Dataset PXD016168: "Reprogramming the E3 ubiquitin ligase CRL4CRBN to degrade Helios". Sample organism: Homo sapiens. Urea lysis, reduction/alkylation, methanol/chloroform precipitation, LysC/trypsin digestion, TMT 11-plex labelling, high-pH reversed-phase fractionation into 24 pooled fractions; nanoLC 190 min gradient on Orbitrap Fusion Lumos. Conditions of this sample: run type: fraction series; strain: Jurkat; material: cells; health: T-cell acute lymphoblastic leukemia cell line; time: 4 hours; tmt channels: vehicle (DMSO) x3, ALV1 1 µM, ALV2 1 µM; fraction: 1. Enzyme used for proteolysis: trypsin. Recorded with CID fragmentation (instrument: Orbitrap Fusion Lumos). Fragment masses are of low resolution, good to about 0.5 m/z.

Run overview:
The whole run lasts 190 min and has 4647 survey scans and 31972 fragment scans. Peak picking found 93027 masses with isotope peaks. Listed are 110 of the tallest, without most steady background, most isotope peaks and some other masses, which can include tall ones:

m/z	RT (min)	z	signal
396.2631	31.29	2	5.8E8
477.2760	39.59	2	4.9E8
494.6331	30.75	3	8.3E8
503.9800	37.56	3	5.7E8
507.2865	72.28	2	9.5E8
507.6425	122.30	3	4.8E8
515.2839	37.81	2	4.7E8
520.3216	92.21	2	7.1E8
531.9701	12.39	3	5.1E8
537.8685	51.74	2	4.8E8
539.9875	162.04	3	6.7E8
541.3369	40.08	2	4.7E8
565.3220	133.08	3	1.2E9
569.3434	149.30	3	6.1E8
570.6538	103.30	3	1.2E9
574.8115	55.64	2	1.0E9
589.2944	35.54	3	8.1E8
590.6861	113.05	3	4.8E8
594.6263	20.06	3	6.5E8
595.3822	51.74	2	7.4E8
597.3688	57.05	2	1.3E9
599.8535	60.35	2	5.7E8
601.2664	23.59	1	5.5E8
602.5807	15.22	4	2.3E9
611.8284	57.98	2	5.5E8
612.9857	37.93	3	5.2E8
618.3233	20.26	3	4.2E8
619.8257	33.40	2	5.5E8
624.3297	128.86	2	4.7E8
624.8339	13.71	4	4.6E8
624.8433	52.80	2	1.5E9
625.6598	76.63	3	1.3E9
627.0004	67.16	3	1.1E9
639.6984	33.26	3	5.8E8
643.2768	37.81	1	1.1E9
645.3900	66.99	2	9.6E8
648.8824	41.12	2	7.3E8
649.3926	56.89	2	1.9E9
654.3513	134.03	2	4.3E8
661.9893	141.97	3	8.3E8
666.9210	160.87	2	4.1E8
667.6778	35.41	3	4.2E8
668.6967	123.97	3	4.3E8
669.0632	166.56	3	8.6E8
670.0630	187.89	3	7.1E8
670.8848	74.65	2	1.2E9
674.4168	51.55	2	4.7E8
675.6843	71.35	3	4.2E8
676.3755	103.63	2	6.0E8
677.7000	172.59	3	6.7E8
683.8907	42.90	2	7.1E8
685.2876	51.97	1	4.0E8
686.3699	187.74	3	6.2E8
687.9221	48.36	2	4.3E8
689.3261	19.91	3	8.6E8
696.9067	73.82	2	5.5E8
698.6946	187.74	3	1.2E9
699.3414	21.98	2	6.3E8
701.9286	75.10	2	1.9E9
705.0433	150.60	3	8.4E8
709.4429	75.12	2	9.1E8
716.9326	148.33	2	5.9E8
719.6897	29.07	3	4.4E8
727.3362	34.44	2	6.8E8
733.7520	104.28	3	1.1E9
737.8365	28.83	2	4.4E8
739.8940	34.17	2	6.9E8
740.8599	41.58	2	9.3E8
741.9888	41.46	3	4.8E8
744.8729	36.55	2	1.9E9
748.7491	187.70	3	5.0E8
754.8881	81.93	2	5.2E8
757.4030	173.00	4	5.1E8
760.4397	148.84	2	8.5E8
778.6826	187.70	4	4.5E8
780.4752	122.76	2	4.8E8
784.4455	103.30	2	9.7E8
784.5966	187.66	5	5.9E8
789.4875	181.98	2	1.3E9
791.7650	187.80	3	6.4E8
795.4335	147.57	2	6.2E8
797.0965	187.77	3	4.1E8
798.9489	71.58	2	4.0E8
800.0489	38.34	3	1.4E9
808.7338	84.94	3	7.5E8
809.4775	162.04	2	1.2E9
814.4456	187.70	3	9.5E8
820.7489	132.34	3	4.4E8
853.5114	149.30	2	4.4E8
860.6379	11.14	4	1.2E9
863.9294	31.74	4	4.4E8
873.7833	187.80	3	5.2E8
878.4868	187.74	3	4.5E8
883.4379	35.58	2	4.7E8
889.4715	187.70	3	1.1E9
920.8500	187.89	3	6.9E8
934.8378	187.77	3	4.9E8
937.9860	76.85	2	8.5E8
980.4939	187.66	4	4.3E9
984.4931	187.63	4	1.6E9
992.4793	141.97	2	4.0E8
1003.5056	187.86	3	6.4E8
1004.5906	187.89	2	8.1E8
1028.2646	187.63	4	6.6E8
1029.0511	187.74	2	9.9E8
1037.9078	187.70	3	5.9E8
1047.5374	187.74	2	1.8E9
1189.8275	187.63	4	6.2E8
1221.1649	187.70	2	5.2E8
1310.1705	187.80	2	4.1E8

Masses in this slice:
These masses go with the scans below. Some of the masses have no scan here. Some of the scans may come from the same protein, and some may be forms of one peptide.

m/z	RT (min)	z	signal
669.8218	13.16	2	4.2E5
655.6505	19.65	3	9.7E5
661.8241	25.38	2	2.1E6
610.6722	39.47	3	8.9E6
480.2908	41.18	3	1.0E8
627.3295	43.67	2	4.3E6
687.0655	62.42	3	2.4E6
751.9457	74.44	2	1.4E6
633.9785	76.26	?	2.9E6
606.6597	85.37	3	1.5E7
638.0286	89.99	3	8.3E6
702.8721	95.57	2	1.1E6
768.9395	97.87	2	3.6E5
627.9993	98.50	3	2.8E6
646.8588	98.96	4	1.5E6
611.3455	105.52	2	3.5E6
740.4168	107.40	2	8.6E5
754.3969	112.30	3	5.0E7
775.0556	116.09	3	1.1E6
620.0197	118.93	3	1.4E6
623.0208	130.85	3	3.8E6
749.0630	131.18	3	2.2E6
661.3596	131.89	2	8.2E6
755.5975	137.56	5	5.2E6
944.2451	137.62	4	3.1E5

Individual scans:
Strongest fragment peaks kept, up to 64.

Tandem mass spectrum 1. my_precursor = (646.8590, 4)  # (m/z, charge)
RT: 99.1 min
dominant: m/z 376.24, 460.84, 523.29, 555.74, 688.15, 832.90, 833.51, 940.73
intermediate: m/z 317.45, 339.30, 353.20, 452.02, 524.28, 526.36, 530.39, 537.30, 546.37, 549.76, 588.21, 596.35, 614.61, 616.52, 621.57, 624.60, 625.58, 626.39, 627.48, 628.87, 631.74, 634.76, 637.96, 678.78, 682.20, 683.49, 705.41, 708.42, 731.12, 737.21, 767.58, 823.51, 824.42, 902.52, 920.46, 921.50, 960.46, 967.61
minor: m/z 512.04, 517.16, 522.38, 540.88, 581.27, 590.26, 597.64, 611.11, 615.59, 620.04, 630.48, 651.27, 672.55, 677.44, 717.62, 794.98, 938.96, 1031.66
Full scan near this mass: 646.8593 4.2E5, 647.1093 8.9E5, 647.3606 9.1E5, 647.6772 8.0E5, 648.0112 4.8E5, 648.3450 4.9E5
Putative peptide: IGHPAPNFK(tmt)ATAVMPDGQFK(tmt)
Probability correct: 99%
Assigned peaks:
m/z 376.24: y1
m/z 460.84: y6(2+)
m/z 523.29: y2
m/z 524.28: y2+i
m/z 526.36: y7(2+)
m/z 555.74: b14(3+)
m/z 626.39: b16(3+)
m/z 651.27: y3
m/z 682.20: b11(2+) or b18-H2O(3+)
m/z 688.15: b18(3+)
m/z 708.42: y4
m/z 737.21: b19(3+)
m/z 767.58: b13(2+)
m/z 823.51: y5
m/z 832.90: b14(2+)
m/z 902.52: y6-H2O
m/z 920.46: y6
m/z 921.50: y6+i
m/z 938.96: b16(2+)
m/z 940.73: y13-H2O(2+)
m/z 967.61: b17(2+)
m/z 1031.66: b18(2+)

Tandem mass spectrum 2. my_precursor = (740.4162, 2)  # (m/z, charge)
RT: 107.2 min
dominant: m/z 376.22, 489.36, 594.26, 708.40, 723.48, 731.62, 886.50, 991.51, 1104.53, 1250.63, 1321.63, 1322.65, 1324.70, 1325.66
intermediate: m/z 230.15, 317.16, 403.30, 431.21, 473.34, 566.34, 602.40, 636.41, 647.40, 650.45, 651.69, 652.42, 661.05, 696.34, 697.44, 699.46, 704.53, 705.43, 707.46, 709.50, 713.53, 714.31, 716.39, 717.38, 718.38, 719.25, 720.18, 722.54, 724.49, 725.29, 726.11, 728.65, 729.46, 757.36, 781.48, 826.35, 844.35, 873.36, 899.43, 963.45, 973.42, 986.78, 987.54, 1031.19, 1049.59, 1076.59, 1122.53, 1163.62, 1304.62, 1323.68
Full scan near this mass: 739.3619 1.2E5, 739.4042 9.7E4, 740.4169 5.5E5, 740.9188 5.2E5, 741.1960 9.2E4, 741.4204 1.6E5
Putative peptide: (tmt)-SNYYSFIK(tmt)
Probability correct: 99%
Assigned peaks:
m/z 317.16: b1
m/z 376.22: y1
m/z 403.30: a2
m/z 431.21: b2
m/z 489.36: y2
m/z 566.34: a3
m/z 594.26: b3
m/z 636.41: y3
m/z 723.48: y4
m/z 724.49: y4+i
m/z 731.62: precursor-H2O(2+)
m/z 757.36: b4
m/z 826.35: b5-H2O
m/z 844.35: b5
m/z 886.50: y5
m/z 963.45: a6
m/z 973.42: b6-H2O
m/z 991.51: b6
m/z 1049.59: y6
m/z 1076.59: a7
m/z 1104.53: b7
m/z 1163.62: y7

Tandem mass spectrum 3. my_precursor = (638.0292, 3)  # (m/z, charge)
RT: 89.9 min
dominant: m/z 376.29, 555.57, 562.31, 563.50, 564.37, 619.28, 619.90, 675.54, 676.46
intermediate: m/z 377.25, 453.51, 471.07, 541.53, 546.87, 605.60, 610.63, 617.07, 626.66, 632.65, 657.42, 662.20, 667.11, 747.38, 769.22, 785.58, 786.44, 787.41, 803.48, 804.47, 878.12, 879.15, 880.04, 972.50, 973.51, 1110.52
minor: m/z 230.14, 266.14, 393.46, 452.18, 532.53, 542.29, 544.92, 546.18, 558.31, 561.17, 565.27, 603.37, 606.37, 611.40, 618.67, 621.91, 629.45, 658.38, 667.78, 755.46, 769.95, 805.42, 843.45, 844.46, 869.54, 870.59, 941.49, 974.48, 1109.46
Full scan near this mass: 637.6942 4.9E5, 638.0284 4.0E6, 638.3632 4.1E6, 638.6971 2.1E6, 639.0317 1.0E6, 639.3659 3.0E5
Putative peptide: (tmt)-LSQVEGEHQLWK(tmt)
Probability correct: 99%
Assigned peaks:
m/z 376.29: y1
m/z 377.25: y1+i
m/z 471.07: y5(2+)
m/z 555.57: b8(2+)
m/z 558.31: b3
m/z 562.31: y2
m/z 619.28: b9(2+)
m/z 675.54: y3
m/z 769.22: b11(2+)
m/z 785.58: y11(2+)
m/z 786.44: b5
m/z 787.41: b5+i
m/z 803.48: y4
m/z 843.45: b6
m/z 972.50: b7

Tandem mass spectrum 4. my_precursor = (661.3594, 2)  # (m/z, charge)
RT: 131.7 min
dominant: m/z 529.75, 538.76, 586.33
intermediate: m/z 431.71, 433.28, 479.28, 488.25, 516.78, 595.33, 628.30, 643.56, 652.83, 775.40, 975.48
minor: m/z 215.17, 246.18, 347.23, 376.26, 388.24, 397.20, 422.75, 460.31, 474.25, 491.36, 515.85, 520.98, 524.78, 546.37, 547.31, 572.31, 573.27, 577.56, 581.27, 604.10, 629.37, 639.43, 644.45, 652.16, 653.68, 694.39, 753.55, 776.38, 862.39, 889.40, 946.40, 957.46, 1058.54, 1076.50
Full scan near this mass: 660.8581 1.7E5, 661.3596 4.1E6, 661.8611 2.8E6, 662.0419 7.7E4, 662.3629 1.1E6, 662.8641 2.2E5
Putative peptide: (tmt)-FNHFSLTLN
Probability correct: 99%
Assigned peaks:
m/z 347.23: y3
m/z 388.24: b4(2+)
m/z 431.71: b5(2+)
m/z 474.25: b2-NH3
m/z 479.28: b6-H2O(2+)
m/z 488.25: b6(2+)
m/z 529.75: b7-H2O(2+)
m/z 538.76: b7(2+)
m/z 586.33: b8-H2O(2+)
m/z 595.33: b8(2+)
m/z 628.30: b3
m/z 629.37: b3+i
m/z 775.40: b4
m/z 776.38: b4+i
m/z 862.39: b5
m/z 957.46: b6-H2O
m/z 975.48: b6
m/z 1058.54: b7-H2O
m/z 1076.50: b7

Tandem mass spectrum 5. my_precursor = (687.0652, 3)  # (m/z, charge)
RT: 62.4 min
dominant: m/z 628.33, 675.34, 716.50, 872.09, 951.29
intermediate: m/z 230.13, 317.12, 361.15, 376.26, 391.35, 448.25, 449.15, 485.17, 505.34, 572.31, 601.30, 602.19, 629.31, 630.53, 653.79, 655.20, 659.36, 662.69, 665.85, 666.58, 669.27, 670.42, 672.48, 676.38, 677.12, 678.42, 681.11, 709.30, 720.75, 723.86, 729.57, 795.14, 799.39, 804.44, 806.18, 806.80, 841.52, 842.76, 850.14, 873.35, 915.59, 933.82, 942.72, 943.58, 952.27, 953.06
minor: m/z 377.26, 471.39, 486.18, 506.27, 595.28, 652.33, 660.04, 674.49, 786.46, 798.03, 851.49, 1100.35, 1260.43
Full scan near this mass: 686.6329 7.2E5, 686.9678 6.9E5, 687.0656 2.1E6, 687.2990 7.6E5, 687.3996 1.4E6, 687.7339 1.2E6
Putative peptide: (tmt)-SPVDSGTILREPTTK(tmt)
Probability correct: 80%
Assigned peaks:
m/z 317.12: b1
m/z 376.26: y1
m/z 628.33: b4 or b10(2+)
m/z 675.34: y4
m/z 676.38: y4+i
m/z 681.11: precursor-H2O(3+)
m/z 716.50: y11(2+)
m/z 786.46: y5-H2O
m/z 804.44: y5
m/z 872.09: y14(2+)
m/z 873.35: b7
m/z 943.58: y6-NH3

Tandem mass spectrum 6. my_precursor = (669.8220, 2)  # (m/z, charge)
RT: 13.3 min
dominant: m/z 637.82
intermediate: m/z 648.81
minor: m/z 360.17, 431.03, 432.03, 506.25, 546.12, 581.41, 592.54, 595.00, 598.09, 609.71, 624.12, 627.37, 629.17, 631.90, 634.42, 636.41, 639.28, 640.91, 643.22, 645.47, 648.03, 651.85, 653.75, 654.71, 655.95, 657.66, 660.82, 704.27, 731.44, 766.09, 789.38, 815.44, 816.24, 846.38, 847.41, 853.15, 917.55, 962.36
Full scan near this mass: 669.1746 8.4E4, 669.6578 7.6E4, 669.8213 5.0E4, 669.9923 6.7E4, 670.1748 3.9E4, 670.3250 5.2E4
Putative peptide: (tmt)-M(ox)EEMGVQGGR
Probability correct: 90%
Assigned peaks:
m/z 660.82: precursor-H2O(2+)

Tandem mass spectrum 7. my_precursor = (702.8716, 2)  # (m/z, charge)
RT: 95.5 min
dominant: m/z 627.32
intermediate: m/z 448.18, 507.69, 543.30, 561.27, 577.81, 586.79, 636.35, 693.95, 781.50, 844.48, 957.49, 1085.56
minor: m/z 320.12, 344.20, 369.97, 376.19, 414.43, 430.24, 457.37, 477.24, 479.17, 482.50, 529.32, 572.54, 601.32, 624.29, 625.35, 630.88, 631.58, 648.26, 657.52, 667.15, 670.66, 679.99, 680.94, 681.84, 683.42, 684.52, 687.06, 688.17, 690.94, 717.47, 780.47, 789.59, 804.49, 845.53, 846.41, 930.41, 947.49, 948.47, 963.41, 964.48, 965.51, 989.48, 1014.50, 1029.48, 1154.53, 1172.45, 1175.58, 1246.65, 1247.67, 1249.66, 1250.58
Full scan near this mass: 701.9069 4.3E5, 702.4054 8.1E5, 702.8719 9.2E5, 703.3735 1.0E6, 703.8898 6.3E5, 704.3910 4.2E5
Putative peptide: (tmt)-LNC(cam)QVIGASVD
Probability correct: 99%
Assigned peaks:
m/z 320.12: y3
m/z 448.18: y5
m/z 543.30: y6-H2O
m/z 561.27: y6
m/z 693.95: precursor-H2O(2+)
m/z 844.48: b5
m/z 845.53: b5+i
m/z 930.41: y9-H2O
m/z 948.47: y9
m/z 957.49: b6
m/z 1014.50: b7
m/z 1085.56: b8
m/z 1154.53: b9-H2O

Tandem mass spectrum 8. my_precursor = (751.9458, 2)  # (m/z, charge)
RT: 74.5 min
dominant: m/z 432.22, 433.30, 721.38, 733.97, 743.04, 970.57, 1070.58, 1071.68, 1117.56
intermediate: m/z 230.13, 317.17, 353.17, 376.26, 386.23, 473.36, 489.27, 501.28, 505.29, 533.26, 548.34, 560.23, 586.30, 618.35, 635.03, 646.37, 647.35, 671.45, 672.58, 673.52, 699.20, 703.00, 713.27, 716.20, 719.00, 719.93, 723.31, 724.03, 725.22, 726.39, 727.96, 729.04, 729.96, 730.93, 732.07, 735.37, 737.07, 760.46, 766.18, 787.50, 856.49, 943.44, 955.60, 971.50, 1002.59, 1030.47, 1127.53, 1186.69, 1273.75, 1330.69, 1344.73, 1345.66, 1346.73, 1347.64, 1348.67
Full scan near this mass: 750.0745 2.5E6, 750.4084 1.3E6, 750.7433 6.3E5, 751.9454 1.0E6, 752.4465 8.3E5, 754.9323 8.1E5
Putative peptide: (tmt)-SN(deam)TPILVDGK(tmt)
Probability correct: 99%
Assigned peaks:
m/z 317.17: b1
m/z 376.26: y1
m/z 432.22: b2
m/z 433.30: y2
m/z 505.29: a3
m/z 533.26: b3
m/z 548.34: y3
m/z 647.35: y4
m/z 743.04: precursor-H2O(2+)
m/z 760.46: y5
m/z 856.49: b6
m/z 955.60: b7
m/z 970.57: y7
m/z 971.50: y7+i
m/z 1070.58: b8
m/z 1071.68: y8
m/z 1127.53: b9
m/z 1186.69: y9

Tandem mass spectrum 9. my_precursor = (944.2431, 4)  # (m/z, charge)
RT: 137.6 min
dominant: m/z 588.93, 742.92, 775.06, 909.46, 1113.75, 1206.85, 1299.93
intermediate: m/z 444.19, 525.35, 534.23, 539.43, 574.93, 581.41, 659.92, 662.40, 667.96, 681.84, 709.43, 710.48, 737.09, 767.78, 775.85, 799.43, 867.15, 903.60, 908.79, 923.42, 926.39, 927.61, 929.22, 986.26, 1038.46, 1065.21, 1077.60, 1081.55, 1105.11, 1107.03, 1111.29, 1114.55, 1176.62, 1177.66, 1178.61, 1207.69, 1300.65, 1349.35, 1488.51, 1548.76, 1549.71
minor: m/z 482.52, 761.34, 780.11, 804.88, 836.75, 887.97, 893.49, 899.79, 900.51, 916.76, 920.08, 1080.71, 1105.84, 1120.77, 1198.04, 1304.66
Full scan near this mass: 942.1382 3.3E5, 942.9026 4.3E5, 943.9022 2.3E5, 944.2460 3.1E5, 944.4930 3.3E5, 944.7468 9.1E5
Putative peptide: (tmt)-VDHQTGPIVWGEPGTNGQHAFYQLIHQGTK(tmt)
Probability correct: 99%
Assigned peaks:
m/z 444.19: b2
m/z 534.23: y3
m/z 539.43: b8(2+)
m/z 581.41: b3
m/z 588.93: b9(2+)
m/z 662.40: y4
m/z 681.84: b10(2+)
m/z 709.43: b4
m/z 710.48: b11(2+) or y17(3+)
m/z 742.92: y18(3+)
m/z 767.78: y11(2+)
m/z 775.06: b12(2+)
m/z 799.43: y5
m/z 804.88: y20(3+)
m/z 867.15: y21(3+) or b6
m/z 900.51: y13(2+)
m/z 929.22: y14(2+)
m/z 986.26: y15(2+)
m/z 1077.60: b8
m/z 1113.75: y18(2+)
m/z 1120.77: b19(2+)
m/z 1176.62: b9
m/z 1206.85: y20(2+)
m/z 1299.93: y21(2+)
m/z 1349.35: y22(2+)
m/z 1488.51: b25(2+)
m/z 1548.76: b12
m/z 1549.71: b12+i

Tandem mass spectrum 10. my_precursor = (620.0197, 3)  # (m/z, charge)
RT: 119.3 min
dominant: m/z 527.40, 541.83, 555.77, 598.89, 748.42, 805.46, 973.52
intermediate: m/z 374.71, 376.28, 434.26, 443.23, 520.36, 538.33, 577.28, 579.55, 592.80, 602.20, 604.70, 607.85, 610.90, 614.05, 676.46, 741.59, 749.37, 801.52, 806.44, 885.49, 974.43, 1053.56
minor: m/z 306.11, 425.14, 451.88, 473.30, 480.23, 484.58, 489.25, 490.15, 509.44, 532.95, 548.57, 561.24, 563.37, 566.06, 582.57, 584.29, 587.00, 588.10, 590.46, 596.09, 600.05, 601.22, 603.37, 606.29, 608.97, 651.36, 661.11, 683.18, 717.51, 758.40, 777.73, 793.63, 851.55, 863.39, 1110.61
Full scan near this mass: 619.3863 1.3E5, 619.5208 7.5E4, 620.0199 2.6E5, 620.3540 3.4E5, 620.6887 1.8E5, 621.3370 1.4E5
Putative peptide: (tmt)-LYGLEPAHPLLYSR
Probability correct: 99%
Assigned peaks:
m/z 374.71: y6(2+)
m/z 425.14: y3
m/z 434.26: y7-H2O(2+)
m/z 443.23: y7(2+)
m/z 520.36: y4-H2O
m/z 527.40: y9(2+)
m/z 538.33: y4
m/z 555.77: b8(2+)
m/z 563.37: b3
m/z 651.36: y5
m/z 676.46: b4
m/z 717.51: b11(2+)
m/z 748.42: y6
m/z 749.37: y6+i
m/z 758.40: y13(2+)
m/z 805.46: b5
m/z 806.44: b5+i
m/z 885.49: y7
m/z 973.52: b7
m/z 974.43: b7+i
m/z 1053.56: y9
m/z 1110.61: b8

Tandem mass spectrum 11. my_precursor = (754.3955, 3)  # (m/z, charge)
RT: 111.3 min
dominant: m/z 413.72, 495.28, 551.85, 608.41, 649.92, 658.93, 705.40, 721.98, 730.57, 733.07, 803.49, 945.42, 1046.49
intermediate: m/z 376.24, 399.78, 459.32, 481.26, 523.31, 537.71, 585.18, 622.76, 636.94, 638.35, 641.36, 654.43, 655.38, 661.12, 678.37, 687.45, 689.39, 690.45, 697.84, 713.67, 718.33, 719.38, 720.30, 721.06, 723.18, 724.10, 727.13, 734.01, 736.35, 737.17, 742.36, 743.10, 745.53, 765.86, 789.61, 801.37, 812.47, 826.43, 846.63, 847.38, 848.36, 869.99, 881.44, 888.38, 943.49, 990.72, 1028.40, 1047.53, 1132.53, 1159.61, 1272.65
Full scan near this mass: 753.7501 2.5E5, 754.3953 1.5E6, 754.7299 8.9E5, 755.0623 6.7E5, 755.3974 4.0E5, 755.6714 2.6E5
Putative peptide: (tmt)-FSPGAHYLLTGSYDM(ox)K(tmt)
Probability correct: 99%
Assigned peaks:
m/z 376.24: y1
m/z 413.72: b6(2+)
m/z 495.28: b7(2+)
m/z 523.31: y2
m/z 551.85: b8(2+)
m/z 608.41: b9(2+)
m/z 636.94: y9(2+)
m/z 638.35: y3
m/z 649.92: b10-H2O(2+)
m/z 658.93: b10(2+)
m/z 678.37: b11-H2O(2+)
m/z 687.45: b11(2+)
m/z 689.39: b5
m/z 690.45: b5+i
m/z 718.33: y10(2+)
m/z 721.98: b12-H2O(2+)
m/z 801.37: y4
m/z 803.49: b13-H2O(2+)
m/z 812.47: b13(2+)
m/z 826.43: b6
m/z 869.99: b14(2+)
m/z 888.38: y5
m/z 945.42: y6
m/z 1028.40: y7-H2O
m/z 1046.49: y7
m/z 1047.53: y7+i
m/z 1159.61: y8
m/z 1272.65: y9

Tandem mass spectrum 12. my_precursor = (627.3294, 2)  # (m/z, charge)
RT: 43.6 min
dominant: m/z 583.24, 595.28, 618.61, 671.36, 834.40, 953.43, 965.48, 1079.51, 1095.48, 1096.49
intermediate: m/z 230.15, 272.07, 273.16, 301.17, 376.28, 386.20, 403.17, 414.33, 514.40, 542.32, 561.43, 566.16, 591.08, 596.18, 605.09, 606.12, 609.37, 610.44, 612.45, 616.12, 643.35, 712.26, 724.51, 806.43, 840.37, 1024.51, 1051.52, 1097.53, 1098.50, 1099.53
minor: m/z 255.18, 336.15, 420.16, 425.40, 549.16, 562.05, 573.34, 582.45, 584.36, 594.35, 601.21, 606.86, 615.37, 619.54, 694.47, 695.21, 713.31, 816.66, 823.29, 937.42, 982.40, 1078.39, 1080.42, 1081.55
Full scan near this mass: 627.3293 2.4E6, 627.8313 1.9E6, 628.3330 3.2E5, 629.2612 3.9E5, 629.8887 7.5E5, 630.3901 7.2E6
Putative peptide: (tmt)-ALQEYMNR
Probability correct: 99%
Assigned peaks:
m/z 272.07: y2-NH3
m/z 273.16: a1
m/z 301.17: b1
m/z 386.20: a2
m/z 403.17: y3-NH3
m/z 414.33: b2
m/z 420.16: y3
m/z 514.40: a3
m/z 542.32: b3
m/z 566.16: y4-NH3
m/z 583.24: y4
m/z 584.36: y4+i
m/z 618.61: precursor-H2O(2+)
m/z 643.35: a4
m/z 671.36: b4
m/z 695.21: y5-NH3
m/z 712.26: y5
m/z 713.31: y5+i
m/z 806.43: a5
m/z 823.29: y6-NH3
m/z 834.40: b5
m/z 840.37: y6
m/z 953.43: y7
m/z 965.48: b6
m/z 1051.52: a7
m/z 1079.51: b7
m/z 1080.42: b7+i

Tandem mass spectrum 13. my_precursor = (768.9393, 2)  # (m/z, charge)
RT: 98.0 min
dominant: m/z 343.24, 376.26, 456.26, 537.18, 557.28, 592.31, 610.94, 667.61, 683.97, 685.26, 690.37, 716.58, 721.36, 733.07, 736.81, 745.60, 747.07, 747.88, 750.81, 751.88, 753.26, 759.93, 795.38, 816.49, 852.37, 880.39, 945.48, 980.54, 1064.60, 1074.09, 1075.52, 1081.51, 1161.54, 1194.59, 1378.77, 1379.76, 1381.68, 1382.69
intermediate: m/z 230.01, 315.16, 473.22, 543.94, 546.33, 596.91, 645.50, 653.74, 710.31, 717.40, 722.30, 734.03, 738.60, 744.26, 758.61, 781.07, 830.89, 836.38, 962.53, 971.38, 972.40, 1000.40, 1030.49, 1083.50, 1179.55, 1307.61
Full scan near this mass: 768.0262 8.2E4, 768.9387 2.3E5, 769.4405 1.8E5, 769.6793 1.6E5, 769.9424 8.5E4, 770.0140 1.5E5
Putative peptide: (tmt)-LLTQMESEK(tmt)
Probability correct: 99%
Assigned peaks:
m/z 315.16: a1
m/z 343.24: b1
m/z 376.26: y1
m/z 456.26: b2
m/z 557.28: b3
m/z 592.31: y3
m/z 721.36: y4
m/z 722.30: y4+i
m/z 759.93: precursor-H2O(2+)
m/z 816.49: b5
m/z 852.37: y5
m/z 945.48: b6
m/z 962.53: y6-H2O
m/z 980.54: y6
m/z 1081.51: y7
m/z 1161.54: b8
m/z 1194.59: y8

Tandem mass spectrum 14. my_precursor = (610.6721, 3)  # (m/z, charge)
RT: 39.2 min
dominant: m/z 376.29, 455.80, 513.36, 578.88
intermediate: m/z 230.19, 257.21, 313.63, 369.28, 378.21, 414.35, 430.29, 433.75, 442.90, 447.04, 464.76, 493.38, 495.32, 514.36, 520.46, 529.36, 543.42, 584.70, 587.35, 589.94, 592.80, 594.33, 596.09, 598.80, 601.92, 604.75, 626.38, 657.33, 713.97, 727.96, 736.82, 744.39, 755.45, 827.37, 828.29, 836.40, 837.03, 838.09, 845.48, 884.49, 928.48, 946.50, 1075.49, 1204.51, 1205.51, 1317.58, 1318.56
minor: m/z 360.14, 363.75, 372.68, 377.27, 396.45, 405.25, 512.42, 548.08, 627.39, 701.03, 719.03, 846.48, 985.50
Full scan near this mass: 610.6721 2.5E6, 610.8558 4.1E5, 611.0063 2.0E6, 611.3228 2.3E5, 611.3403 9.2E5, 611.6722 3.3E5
Putative peptide: (tmt)-AELNSTTEELHK(tmt)
Probability correct: 99%
Assigned peaks:
m/z 257.21: y2(2+)
m/z 313.63: y3(2+)
m/z 376.29: y1
m/z 377.27: y1+i
m/z 378.21: y4(2+)
m/z 414.35: b6-H2O(2+)
m/z 430.29: b2
m/z 442.90: y5(2+)
m/z 464.76: b7-H2O(2+)
m/z 493.38: y6(2+)
m/z 495.32: y2-H2O
m/z 513.36: y2
m/z 514.36: y2+i
m/z 529.36: b8-H2O(2+)
m/z 543.42: b3
m/z 587.35: y8(2+)
m/z 604.75: precursor-H2O(3+)
m/z 626.38: y3
m/z 627.39: y3+i
m/z 657.33: b4
m/z 701.03: y10(2+)
m/z 727.96: b11(2+)
m/z 744.39: b5
m/z 755.45: y4
m/z 845.48: b6
m/z 846.48: b6+i
m/z 884.49: y5
m/z 928.48: b7-H2O
m/z 946.50: b7
m/z 985.50: y6
m/z 1075.49: b8
m/z 1204.51: b9
m/z 1205.51: b9+i
m/z 1317.58: b10
m/z 1318.56: b10+i

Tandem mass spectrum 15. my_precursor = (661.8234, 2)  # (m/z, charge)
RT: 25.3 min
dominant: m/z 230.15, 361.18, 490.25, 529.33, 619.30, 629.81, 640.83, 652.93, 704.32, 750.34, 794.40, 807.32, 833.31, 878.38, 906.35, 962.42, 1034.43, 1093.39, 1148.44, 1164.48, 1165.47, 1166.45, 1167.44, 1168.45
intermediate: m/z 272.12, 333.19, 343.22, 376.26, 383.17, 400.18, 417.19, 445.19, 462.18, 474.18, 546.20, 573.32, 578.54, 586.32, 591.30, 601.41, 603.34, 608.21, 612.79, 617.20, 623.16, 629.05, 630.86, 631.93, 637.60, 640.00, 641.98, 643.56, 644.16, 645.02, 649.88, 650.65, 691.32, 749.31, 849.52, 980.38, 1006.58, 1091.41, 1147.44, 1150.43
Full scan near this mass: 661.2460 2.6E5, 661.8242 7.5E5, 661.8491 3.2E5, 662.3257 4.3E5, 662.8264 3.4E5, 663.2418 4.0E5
Putative peptide: (tmt)-MEEMGVQGGR
Probability correct: 99%
Assigned peaks:
m/z 272.12: y3-NH3
m/z 333.19: a1
m/z 361.18: b1
m/z 400.18: y4-NH3
m/z 417.19: y4
m/z 462.18: a2
m/z 490.25: b2
m/z 573.32: y6
m/z 591.30: a3
m/z 619.30: b3
m/z 652.93: precursor-H2O(2+)
m/z 704.32: y7
m/z 750.34: b4
m/z 807.32: b5
m/z 833.31: y8
m/z 906.35: b6
m/z 962.42: y9
m/z 1034.43: b7
m/z 1091.41: b8
m/z 1148.44: b9

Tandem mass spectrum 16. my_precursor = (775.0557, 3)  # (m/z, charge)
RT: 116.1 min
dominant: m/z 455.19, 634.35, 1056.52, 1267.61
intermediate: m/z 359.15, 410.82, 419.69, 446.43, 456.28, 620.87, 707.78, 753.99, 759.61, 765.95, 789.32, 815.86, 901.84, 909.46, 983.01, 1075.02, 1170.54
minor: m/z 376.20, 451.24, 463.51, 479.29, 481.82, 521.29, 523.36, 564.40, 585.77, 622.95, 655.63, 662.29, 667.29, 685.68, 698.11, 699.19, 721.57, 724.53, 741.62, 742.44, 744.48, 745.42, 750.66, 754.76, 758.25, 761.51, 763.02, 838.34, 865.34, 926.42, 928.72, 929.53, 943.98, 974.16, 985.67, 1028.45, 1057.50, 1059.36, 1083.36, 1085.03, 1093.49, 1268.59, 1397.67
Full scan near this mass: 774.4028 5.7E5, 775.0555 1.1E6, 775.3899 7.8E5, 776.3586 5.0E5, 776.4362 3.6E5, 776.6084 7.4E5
Putative peptide: (tmt)-EPPNGNAFPPFHPGTMLDR
Probability correct: 99%
Assigned peaks:
m/z 359.15: b1
m/z 446.43: b7-H2O(2+)
m/z 455.19: b7(2+)
m/z 585.77: y10(2+)
m/z 634.35: y11(2+)
m/z 667.29: b4
m/z 707.78: y12(2+)
m/z 789.32: y7
m/z 838.34: b6
m/z 909.46: b7
m/z 926.42: y8
m/z 983.01: y18(2+)
m/z 1056.52: b8
m/z 1057.50: b8+i
m/z 1075.02: b18(2+)
m/z 1170.54: y10
m/z 1267.61: y11
m/z 1268.59: y11+i
m/z 1397.67: b11

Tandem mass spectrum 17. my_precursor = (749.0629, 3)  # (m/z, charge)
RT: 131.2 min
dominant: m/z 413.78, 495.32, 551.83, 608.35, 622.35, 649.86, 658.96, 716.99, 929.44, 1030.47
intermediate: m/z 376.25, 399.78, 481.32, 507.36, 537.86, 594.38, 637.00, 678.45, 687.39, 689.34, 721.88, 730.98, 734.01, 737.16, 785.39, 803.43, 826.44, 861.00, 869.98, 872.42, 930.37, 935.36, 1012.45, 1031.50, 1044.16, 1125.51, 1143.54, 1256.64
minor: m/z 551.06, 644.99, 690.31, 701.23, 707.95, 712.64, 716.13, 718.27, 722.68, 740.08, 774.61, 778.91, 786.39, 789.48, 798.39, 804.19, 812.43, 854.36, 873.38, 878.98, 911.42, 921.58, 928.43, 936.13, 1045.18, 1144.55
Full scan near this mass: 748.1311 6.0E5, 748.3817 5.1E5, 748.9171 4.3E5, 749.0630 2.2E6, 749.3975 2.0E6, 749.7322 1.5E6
Against scan 11, the neutral mass is about 16.00 Da lighter. Recurring here: that scan's b7(2+), b8(2+), b9(2+), b10(2+), b11(2+), b13(2+), b14(2+) and y1. Shifted by that mass: that scan's y2 to 507.36, y3 to 622.35, y4 to 785.39, y5 to 872.42, y6 to 929.44.
Putative peptide: (tmt)-FSPGAHYLLTGSYDMK(tmt)
Probability correct: 99%
Assigned peaks:
m/z 376.25: y1
m/z 413.78: b6(2+)
m/z 495.32: b7(2+)
m/z 507.36: y2
m/z 551.83: b8(2+)
m/z 608.35: b9(2+)
m/z 622.35: y3
m/z 649.86: b10-H2O(2+)
m/z 658.96: b10(2+)
m/z 678.45: b11-H2O(2+)
m/z 687.39: b11(2+)
m/z 689.34: b5
m/z 690.31: b5+i
m/z 721.88: b12-H2O(2+)
m/z 730.98: b12(2+)
m/z 778.91: y11(2+)
m/z 785.39: y4
m/z 786.39: y4+i
m/z 798.39: a6
m/z 803.43: b13-H2O(2+)
m/z 812.43: b13(2+)
m/z 826.44: b6
m/z 854.36: y5-H2O
m/z 869.98: b14(2+)
m/z 872.42: y5
m/z 873.38: y5+i
m/z 911.42: y6-H2O
m/z 929.44: y6
m/z 930.37: y6+i
m/z 935.36: b15(2+) or y15(2+)
m/z 1012.45: y7-H2O
m/z 1030.47: y7
m/z 1031.50: y7+i
m/z 1125.51: y8-H2O
m/z 1143.54: y8
m/z 1144.55: y8+i
m/z 1256.64: y9

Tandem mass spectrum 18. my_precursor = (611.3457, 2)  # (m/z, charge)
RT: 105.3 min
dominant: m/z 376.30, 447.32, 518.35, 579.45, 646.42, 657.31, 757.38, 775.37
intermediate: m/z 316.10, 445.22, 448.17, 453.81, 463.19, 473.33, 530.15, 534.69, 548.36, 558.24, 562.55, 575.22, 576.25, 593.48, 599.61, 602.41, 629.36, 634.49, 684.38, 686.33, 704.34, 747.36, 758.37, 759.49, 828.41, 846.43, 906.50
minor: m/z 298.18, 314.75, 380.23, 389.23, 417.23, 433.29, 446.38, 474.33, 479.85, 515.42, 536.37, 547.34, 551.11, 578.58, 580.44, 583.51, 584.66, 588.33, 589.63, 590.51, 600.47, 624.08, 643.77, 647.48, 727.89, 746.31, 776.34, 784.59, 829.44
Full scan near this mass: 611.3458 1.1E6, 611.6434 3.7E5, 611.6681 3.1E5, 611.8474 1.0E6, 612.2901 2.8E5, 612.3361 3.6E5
Putative peptide: EWFLQAAK(tmt)
Probability correct: 99%
Assigned peaks:
m/z 298.18: b2-H2O
m/z 316.10: b2
m/z 376.30: y1
m/z 445.22: b3-H2O
m/z 446.38: b3-H2O+i
m/z 447.32: y2
m/z 448.17: y2+i
m/z 453.81: y6(2+)
m/z 463.19: b3
m/z 518.35: y3
m/z 558.24: b4-H2O
m/z 576.25: b4
m/z 602.41: precursor-H2O(2+)
m/z 629.36: y4-NH3
m/z 646.42: y4
m/z 647.48: y4+i
m/z 686.33: b5-H2O
m/z 704.34: b5
m/z 747.36: a6
m/z 757.38: b6-H2O
m/z 759.49: y5
m/z 775.37: b6
m/z 776.34: b6+i
m/z 828.41: b7-H2O
m/z 846.43: b7
m/z 906.50: y6

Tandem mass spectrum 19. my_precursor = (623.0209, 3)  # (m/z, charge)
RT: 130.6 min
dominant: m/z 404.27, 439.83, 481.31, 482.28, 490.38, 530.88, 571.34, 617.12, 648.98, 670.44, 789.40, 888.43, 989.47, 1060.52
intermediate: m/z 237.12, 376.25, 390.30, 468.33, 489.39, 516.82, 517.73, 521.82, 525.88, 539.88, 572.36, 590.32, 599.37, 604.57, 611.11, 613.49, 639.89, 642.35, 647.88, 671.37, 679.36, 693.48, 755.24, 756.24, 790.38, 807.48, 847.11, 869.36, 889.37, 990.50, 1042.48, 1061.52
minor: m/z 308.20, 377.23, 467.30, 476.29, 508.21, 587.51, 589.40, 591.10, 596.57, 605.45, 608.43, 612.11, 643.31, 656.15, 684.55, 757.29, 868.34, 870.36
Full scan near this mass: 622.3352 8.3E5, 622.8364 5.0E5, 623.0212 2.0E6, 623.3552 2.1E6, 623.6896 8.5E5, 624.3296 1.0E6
Putative peptide: (tmt)-VLEVHATVFC(cam)PPLR
Probability correct: 99%
Assigned peaks:
m/z 404.27: b5(2+)
m/z 439.83: b6(2+)
m/z 481.31: b7-H2O(2+)
m/z 482.28: y4
m/z 490.38: b7(2+)
m/z 521.82: y9-H2O(2+)
m/z 530.88: y9(2+)
m/z 539.88: b8(2+)
m/z 571.34: b3
m/z 572.36: b3+i
m/z 590.32: y10-H2O(2+)
m/z 599.37: y10(2+)
m/z 613.49: b9(2+)
m/z 617.12: precursor-H2O(3+)
m/z 639.89: y11-H2O(2+)
m/z 642.35: y5
m/z 643.31: y5+i
m/z 648.98: y11(2+)
m/z 670.44: b4
m/z 671.37: b4+i
m/z 693.48: b10(2+)
m/z 789.40: y6
m/z 807.48: b5
m/z 847.11: b13(2+)
m/z 888.43: y7
m/z 889.37: y7+i
m/z 989.47: y8
m/z 990.50: y8+i
m/z 1042.48: y9-H2O
m/z 1060.52: y9
m/z 1061.52: y9+i

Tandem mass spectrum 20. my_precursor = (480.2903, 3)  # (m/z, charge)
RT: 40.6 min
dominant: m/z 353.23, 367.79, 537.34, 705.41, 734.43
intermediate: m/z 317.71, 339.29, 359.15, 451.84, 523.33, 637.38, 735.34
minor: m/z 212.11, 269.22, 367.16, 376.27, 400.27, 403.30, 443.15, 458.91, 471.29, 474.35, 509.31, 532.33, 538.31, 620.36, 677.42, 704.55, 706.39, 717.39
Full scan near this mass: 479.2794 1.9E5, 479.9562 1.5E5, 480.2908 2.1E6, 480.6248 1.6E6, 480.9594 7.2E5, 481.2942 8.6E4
Relative to scan 1, this peptide measures about 1145.56 Da lighter. Recurring here: that scan's y1 and y2. Moved by the same mass, divided by the ion's charge: that scan's b18(2+) to 458.91 (b7(2+) here).
Putative peptide: (tmt)-IGHPAPNFK(tmt)
Probability correct: 99%
Assigned peaks:
m/z 269.22: b3(2+)
m/z 317.71: b4(2+)
m/z 353.23: b5(2+)
m/z 359.15: y1-NH3 or y4-NH3(2+)
m/z 367.79: y4(2+)
m/z 376.27: y1
m/z 451.84: y6(2+)
m/z 458.91: b7(2+)
m/z 523.33: y2
m/z 537.34: b3
m/z 538.31: b3+i
m/z 637.38: y3
m/z 705.41: b5
m/z 706.39: b5+i
m/z 734.43: y4
m/z 735.34: y4+i

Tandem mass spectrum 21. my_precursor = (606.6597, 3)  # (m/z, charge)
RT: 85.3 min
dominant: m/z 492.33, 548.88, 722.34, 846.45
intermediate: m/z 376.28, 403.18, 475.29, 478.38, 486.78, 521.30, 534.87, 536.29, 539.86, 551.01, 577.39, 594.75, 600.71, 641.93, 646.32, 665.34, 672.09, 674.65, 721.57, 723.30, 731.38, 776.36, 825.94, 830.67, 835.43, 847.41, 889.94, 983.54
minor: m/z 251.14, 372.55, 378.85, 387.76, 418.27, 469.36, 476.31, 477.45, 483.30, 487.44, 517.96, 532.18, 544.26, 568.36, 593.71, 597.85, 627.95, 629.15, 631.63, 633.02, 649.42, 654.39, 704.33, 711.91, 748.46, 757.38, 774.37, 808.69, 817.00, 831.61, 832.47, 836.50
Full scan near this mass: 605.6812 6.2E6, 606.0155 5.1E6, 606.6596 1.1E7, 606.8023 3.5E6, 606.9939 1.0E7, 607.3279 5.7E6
Putative peptide: (tmt)-GSFPLDHLGEC(cam)K(tmt)
Probability correct: 99%
Assigned peaks:
m/z 376.28: y1
m/z 486.78: y6(2+)
m/z 492.33: b7(2+)
m/z 521.30: b3
m/z 536.29: y2
m/z 544.26: y7(2+)
m/z 548.88: b8(2+)
m/z 577.39: b9(2+)
m/z 641.93: b10(2+)
m/z 649.42: y9(2+)
m/z 665.34: y3
m/z 704.33: y4-H2O
m/z 722.34: y4
m/z 723.30: y4+i
m/z 731.38: b5
m/z 835.43: y5
m/z 836.50: y5+i
m/z 846.45: b6
m/z 847.41: b6+i
m/z 983.54: b7

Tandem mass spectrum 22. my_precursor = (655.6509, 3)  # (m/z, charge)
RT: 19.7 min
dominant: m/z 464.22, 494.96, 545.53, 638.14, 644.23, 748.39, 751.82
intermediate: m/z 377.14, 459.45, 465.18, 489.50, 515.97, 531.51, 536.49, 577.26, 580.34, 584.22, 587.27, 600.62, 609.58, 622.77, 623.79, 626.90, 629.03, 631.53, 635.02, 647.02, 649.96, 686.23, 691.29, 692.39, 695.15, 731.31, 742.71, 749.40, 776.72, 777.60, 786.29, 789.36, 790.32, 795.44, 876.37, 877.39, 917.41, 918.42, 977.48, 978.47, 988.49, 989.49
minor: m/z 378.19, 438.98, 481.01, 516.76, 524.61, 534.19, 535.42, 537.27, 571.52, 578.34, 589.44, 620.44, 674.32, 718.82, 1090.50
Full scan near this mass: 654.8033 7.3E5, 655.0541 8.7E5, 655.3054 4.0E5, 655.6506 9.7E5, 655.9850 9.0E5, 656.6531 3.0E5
Putative peptide: (tmt)-EIN(deam)SDQATQGNISSDR
Probability correct: 95%
Assigned peaks:
m/z 377.14: y3
m/z 378.19: y3+i
m/z 464.22: y4
m/z 465.18: y4+i
m/z 489.50: y9(2+)
m/z 494.96: b7(2+)
m/z 545.53: b8(2+)
m/z 577.26: y5
m/z 587.27: b3
m/z 609.58: b9(2+)
m/z 638.14: b10(2+)
m/z 691.29: y6
m/z 695.15: b11(2+)
m/z 731.31: y7-NH3
m/z 748.39: y7
m/z 749.40: y7+i
m/z 751.82: b12(2+)
m/z 789.36: b5
m/z 876.37: y8
m/z 917.41: b6
m/z 918.42: b6+i
m/z 977.48: y9
m/z 988.49: b7

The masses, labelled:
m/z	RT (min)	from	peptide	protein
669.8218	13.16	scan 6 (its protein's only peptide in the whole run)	(tmt)-M(ox)EEMGVQGGR	CASC3 (rests on one peptide)
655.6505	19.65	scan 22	(tmt)-EIN(deam)SDQATQGNISSDR	PDS5A
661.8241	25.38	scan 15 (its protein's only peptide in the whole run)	(tmt)-MEEMGVQGGR	CASC3 (rests on one peptide)
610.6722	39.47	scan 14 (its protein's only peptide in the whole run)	(tmt)-AELNSTTEELHK(tmt)	KIF20A (rests on one peptide)
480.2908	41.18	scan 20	(tmt)-IGHPAPNFK(tmt)	PRDX1
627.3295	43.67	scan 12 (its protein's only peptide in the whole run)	(tmt)-ALQEYMNR	CCDC61 (rests on one peptide)
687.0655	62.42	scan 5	(tmt)-SPVDSGTILREPTTK(tmt) (uncertain)	CENPF, if the peptide is right
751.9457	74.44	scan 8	(tmt)-SN(deam)TPILVDGK(tmt)	GPI
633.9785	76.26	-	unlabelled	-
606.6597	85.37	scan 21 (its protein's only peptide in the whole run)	(tmt)-GSFPLDHLGEC(cam)K(tmt)	COX19 (rests on one peptide)
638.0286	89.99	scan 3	(tmt)-LSQVEGEHQLWK(tmt)	CENPF
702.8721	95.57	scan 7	(tmt)-LNC(cam)QVIGASVD	PRDX1
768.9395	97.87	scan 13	(tmt)-LLTQMESEK(tmt)	CENPF
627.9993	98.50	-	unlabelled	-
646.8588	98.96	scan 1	IGHPAPNFK(tmt)ATAVMPDGQFK(tmt)	PRDX1
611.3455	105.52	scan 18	EWFLQAAK(tmt)	GPI
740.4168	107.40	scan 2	(tmt)-SNYYSFIK(tmt)	ASPM
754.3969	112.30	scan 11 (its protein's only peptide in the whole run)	(tmt)-FSPGAHYLLTGSYDM(ox)K(tmt)	WDR47 (rests on one peptide)
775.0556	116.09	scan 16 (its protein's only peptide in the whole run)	(tmt)-EPPNGNAFPPFHPGTMLDR	LDB1 (rests on one peptide)
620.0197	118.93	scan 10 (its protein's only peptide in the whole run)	(tmt)-LYGLEPAHPLLYSR	FBRS (rests on one peptide)
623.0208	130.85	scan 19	(tmt)-VLEVHATVFC(cam)PPLR	ARHGAP4
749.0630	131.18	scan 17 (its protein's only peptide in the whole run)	(tmt)-FSPGAHYLLTGSYDMK(tmt)	WDR47 (rests on one peptide)
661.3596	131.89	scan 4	(tmt)-FNHFSLTLN	GPI
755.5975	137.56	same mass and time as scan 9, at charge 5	(tmt)-VDHQTGPIVWGEPGTNGQHAFYQLIHQGTK(tmt)	GPI
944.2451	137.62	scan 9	(tmt)-VDHQTGPIVWGEPGTNGQHAFYQLIHQGTK(tmt)	GPI

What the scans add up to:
- Scans 1, 7 and 20: 3 peptides of Peroxiredoxin-1 (PRDX1, Q06830). These scans cover residues 8-27 and 69-79 of its 199 residues.
- Scans 3 and 13: 2 peptides of Centromere protein F (CENPF, P49454). These scans cover residues 629-637 and 2541-2552 of its 3114 residues. Scan 5 may belong here too.
- Scans 4, 8, 9 and 18: 4 peptides of Glucose-6-phosphate isomerase (GPI, P06744). These scans cover residues 37-45, 107-116, 227-234 and 371-400 of its 558 residues.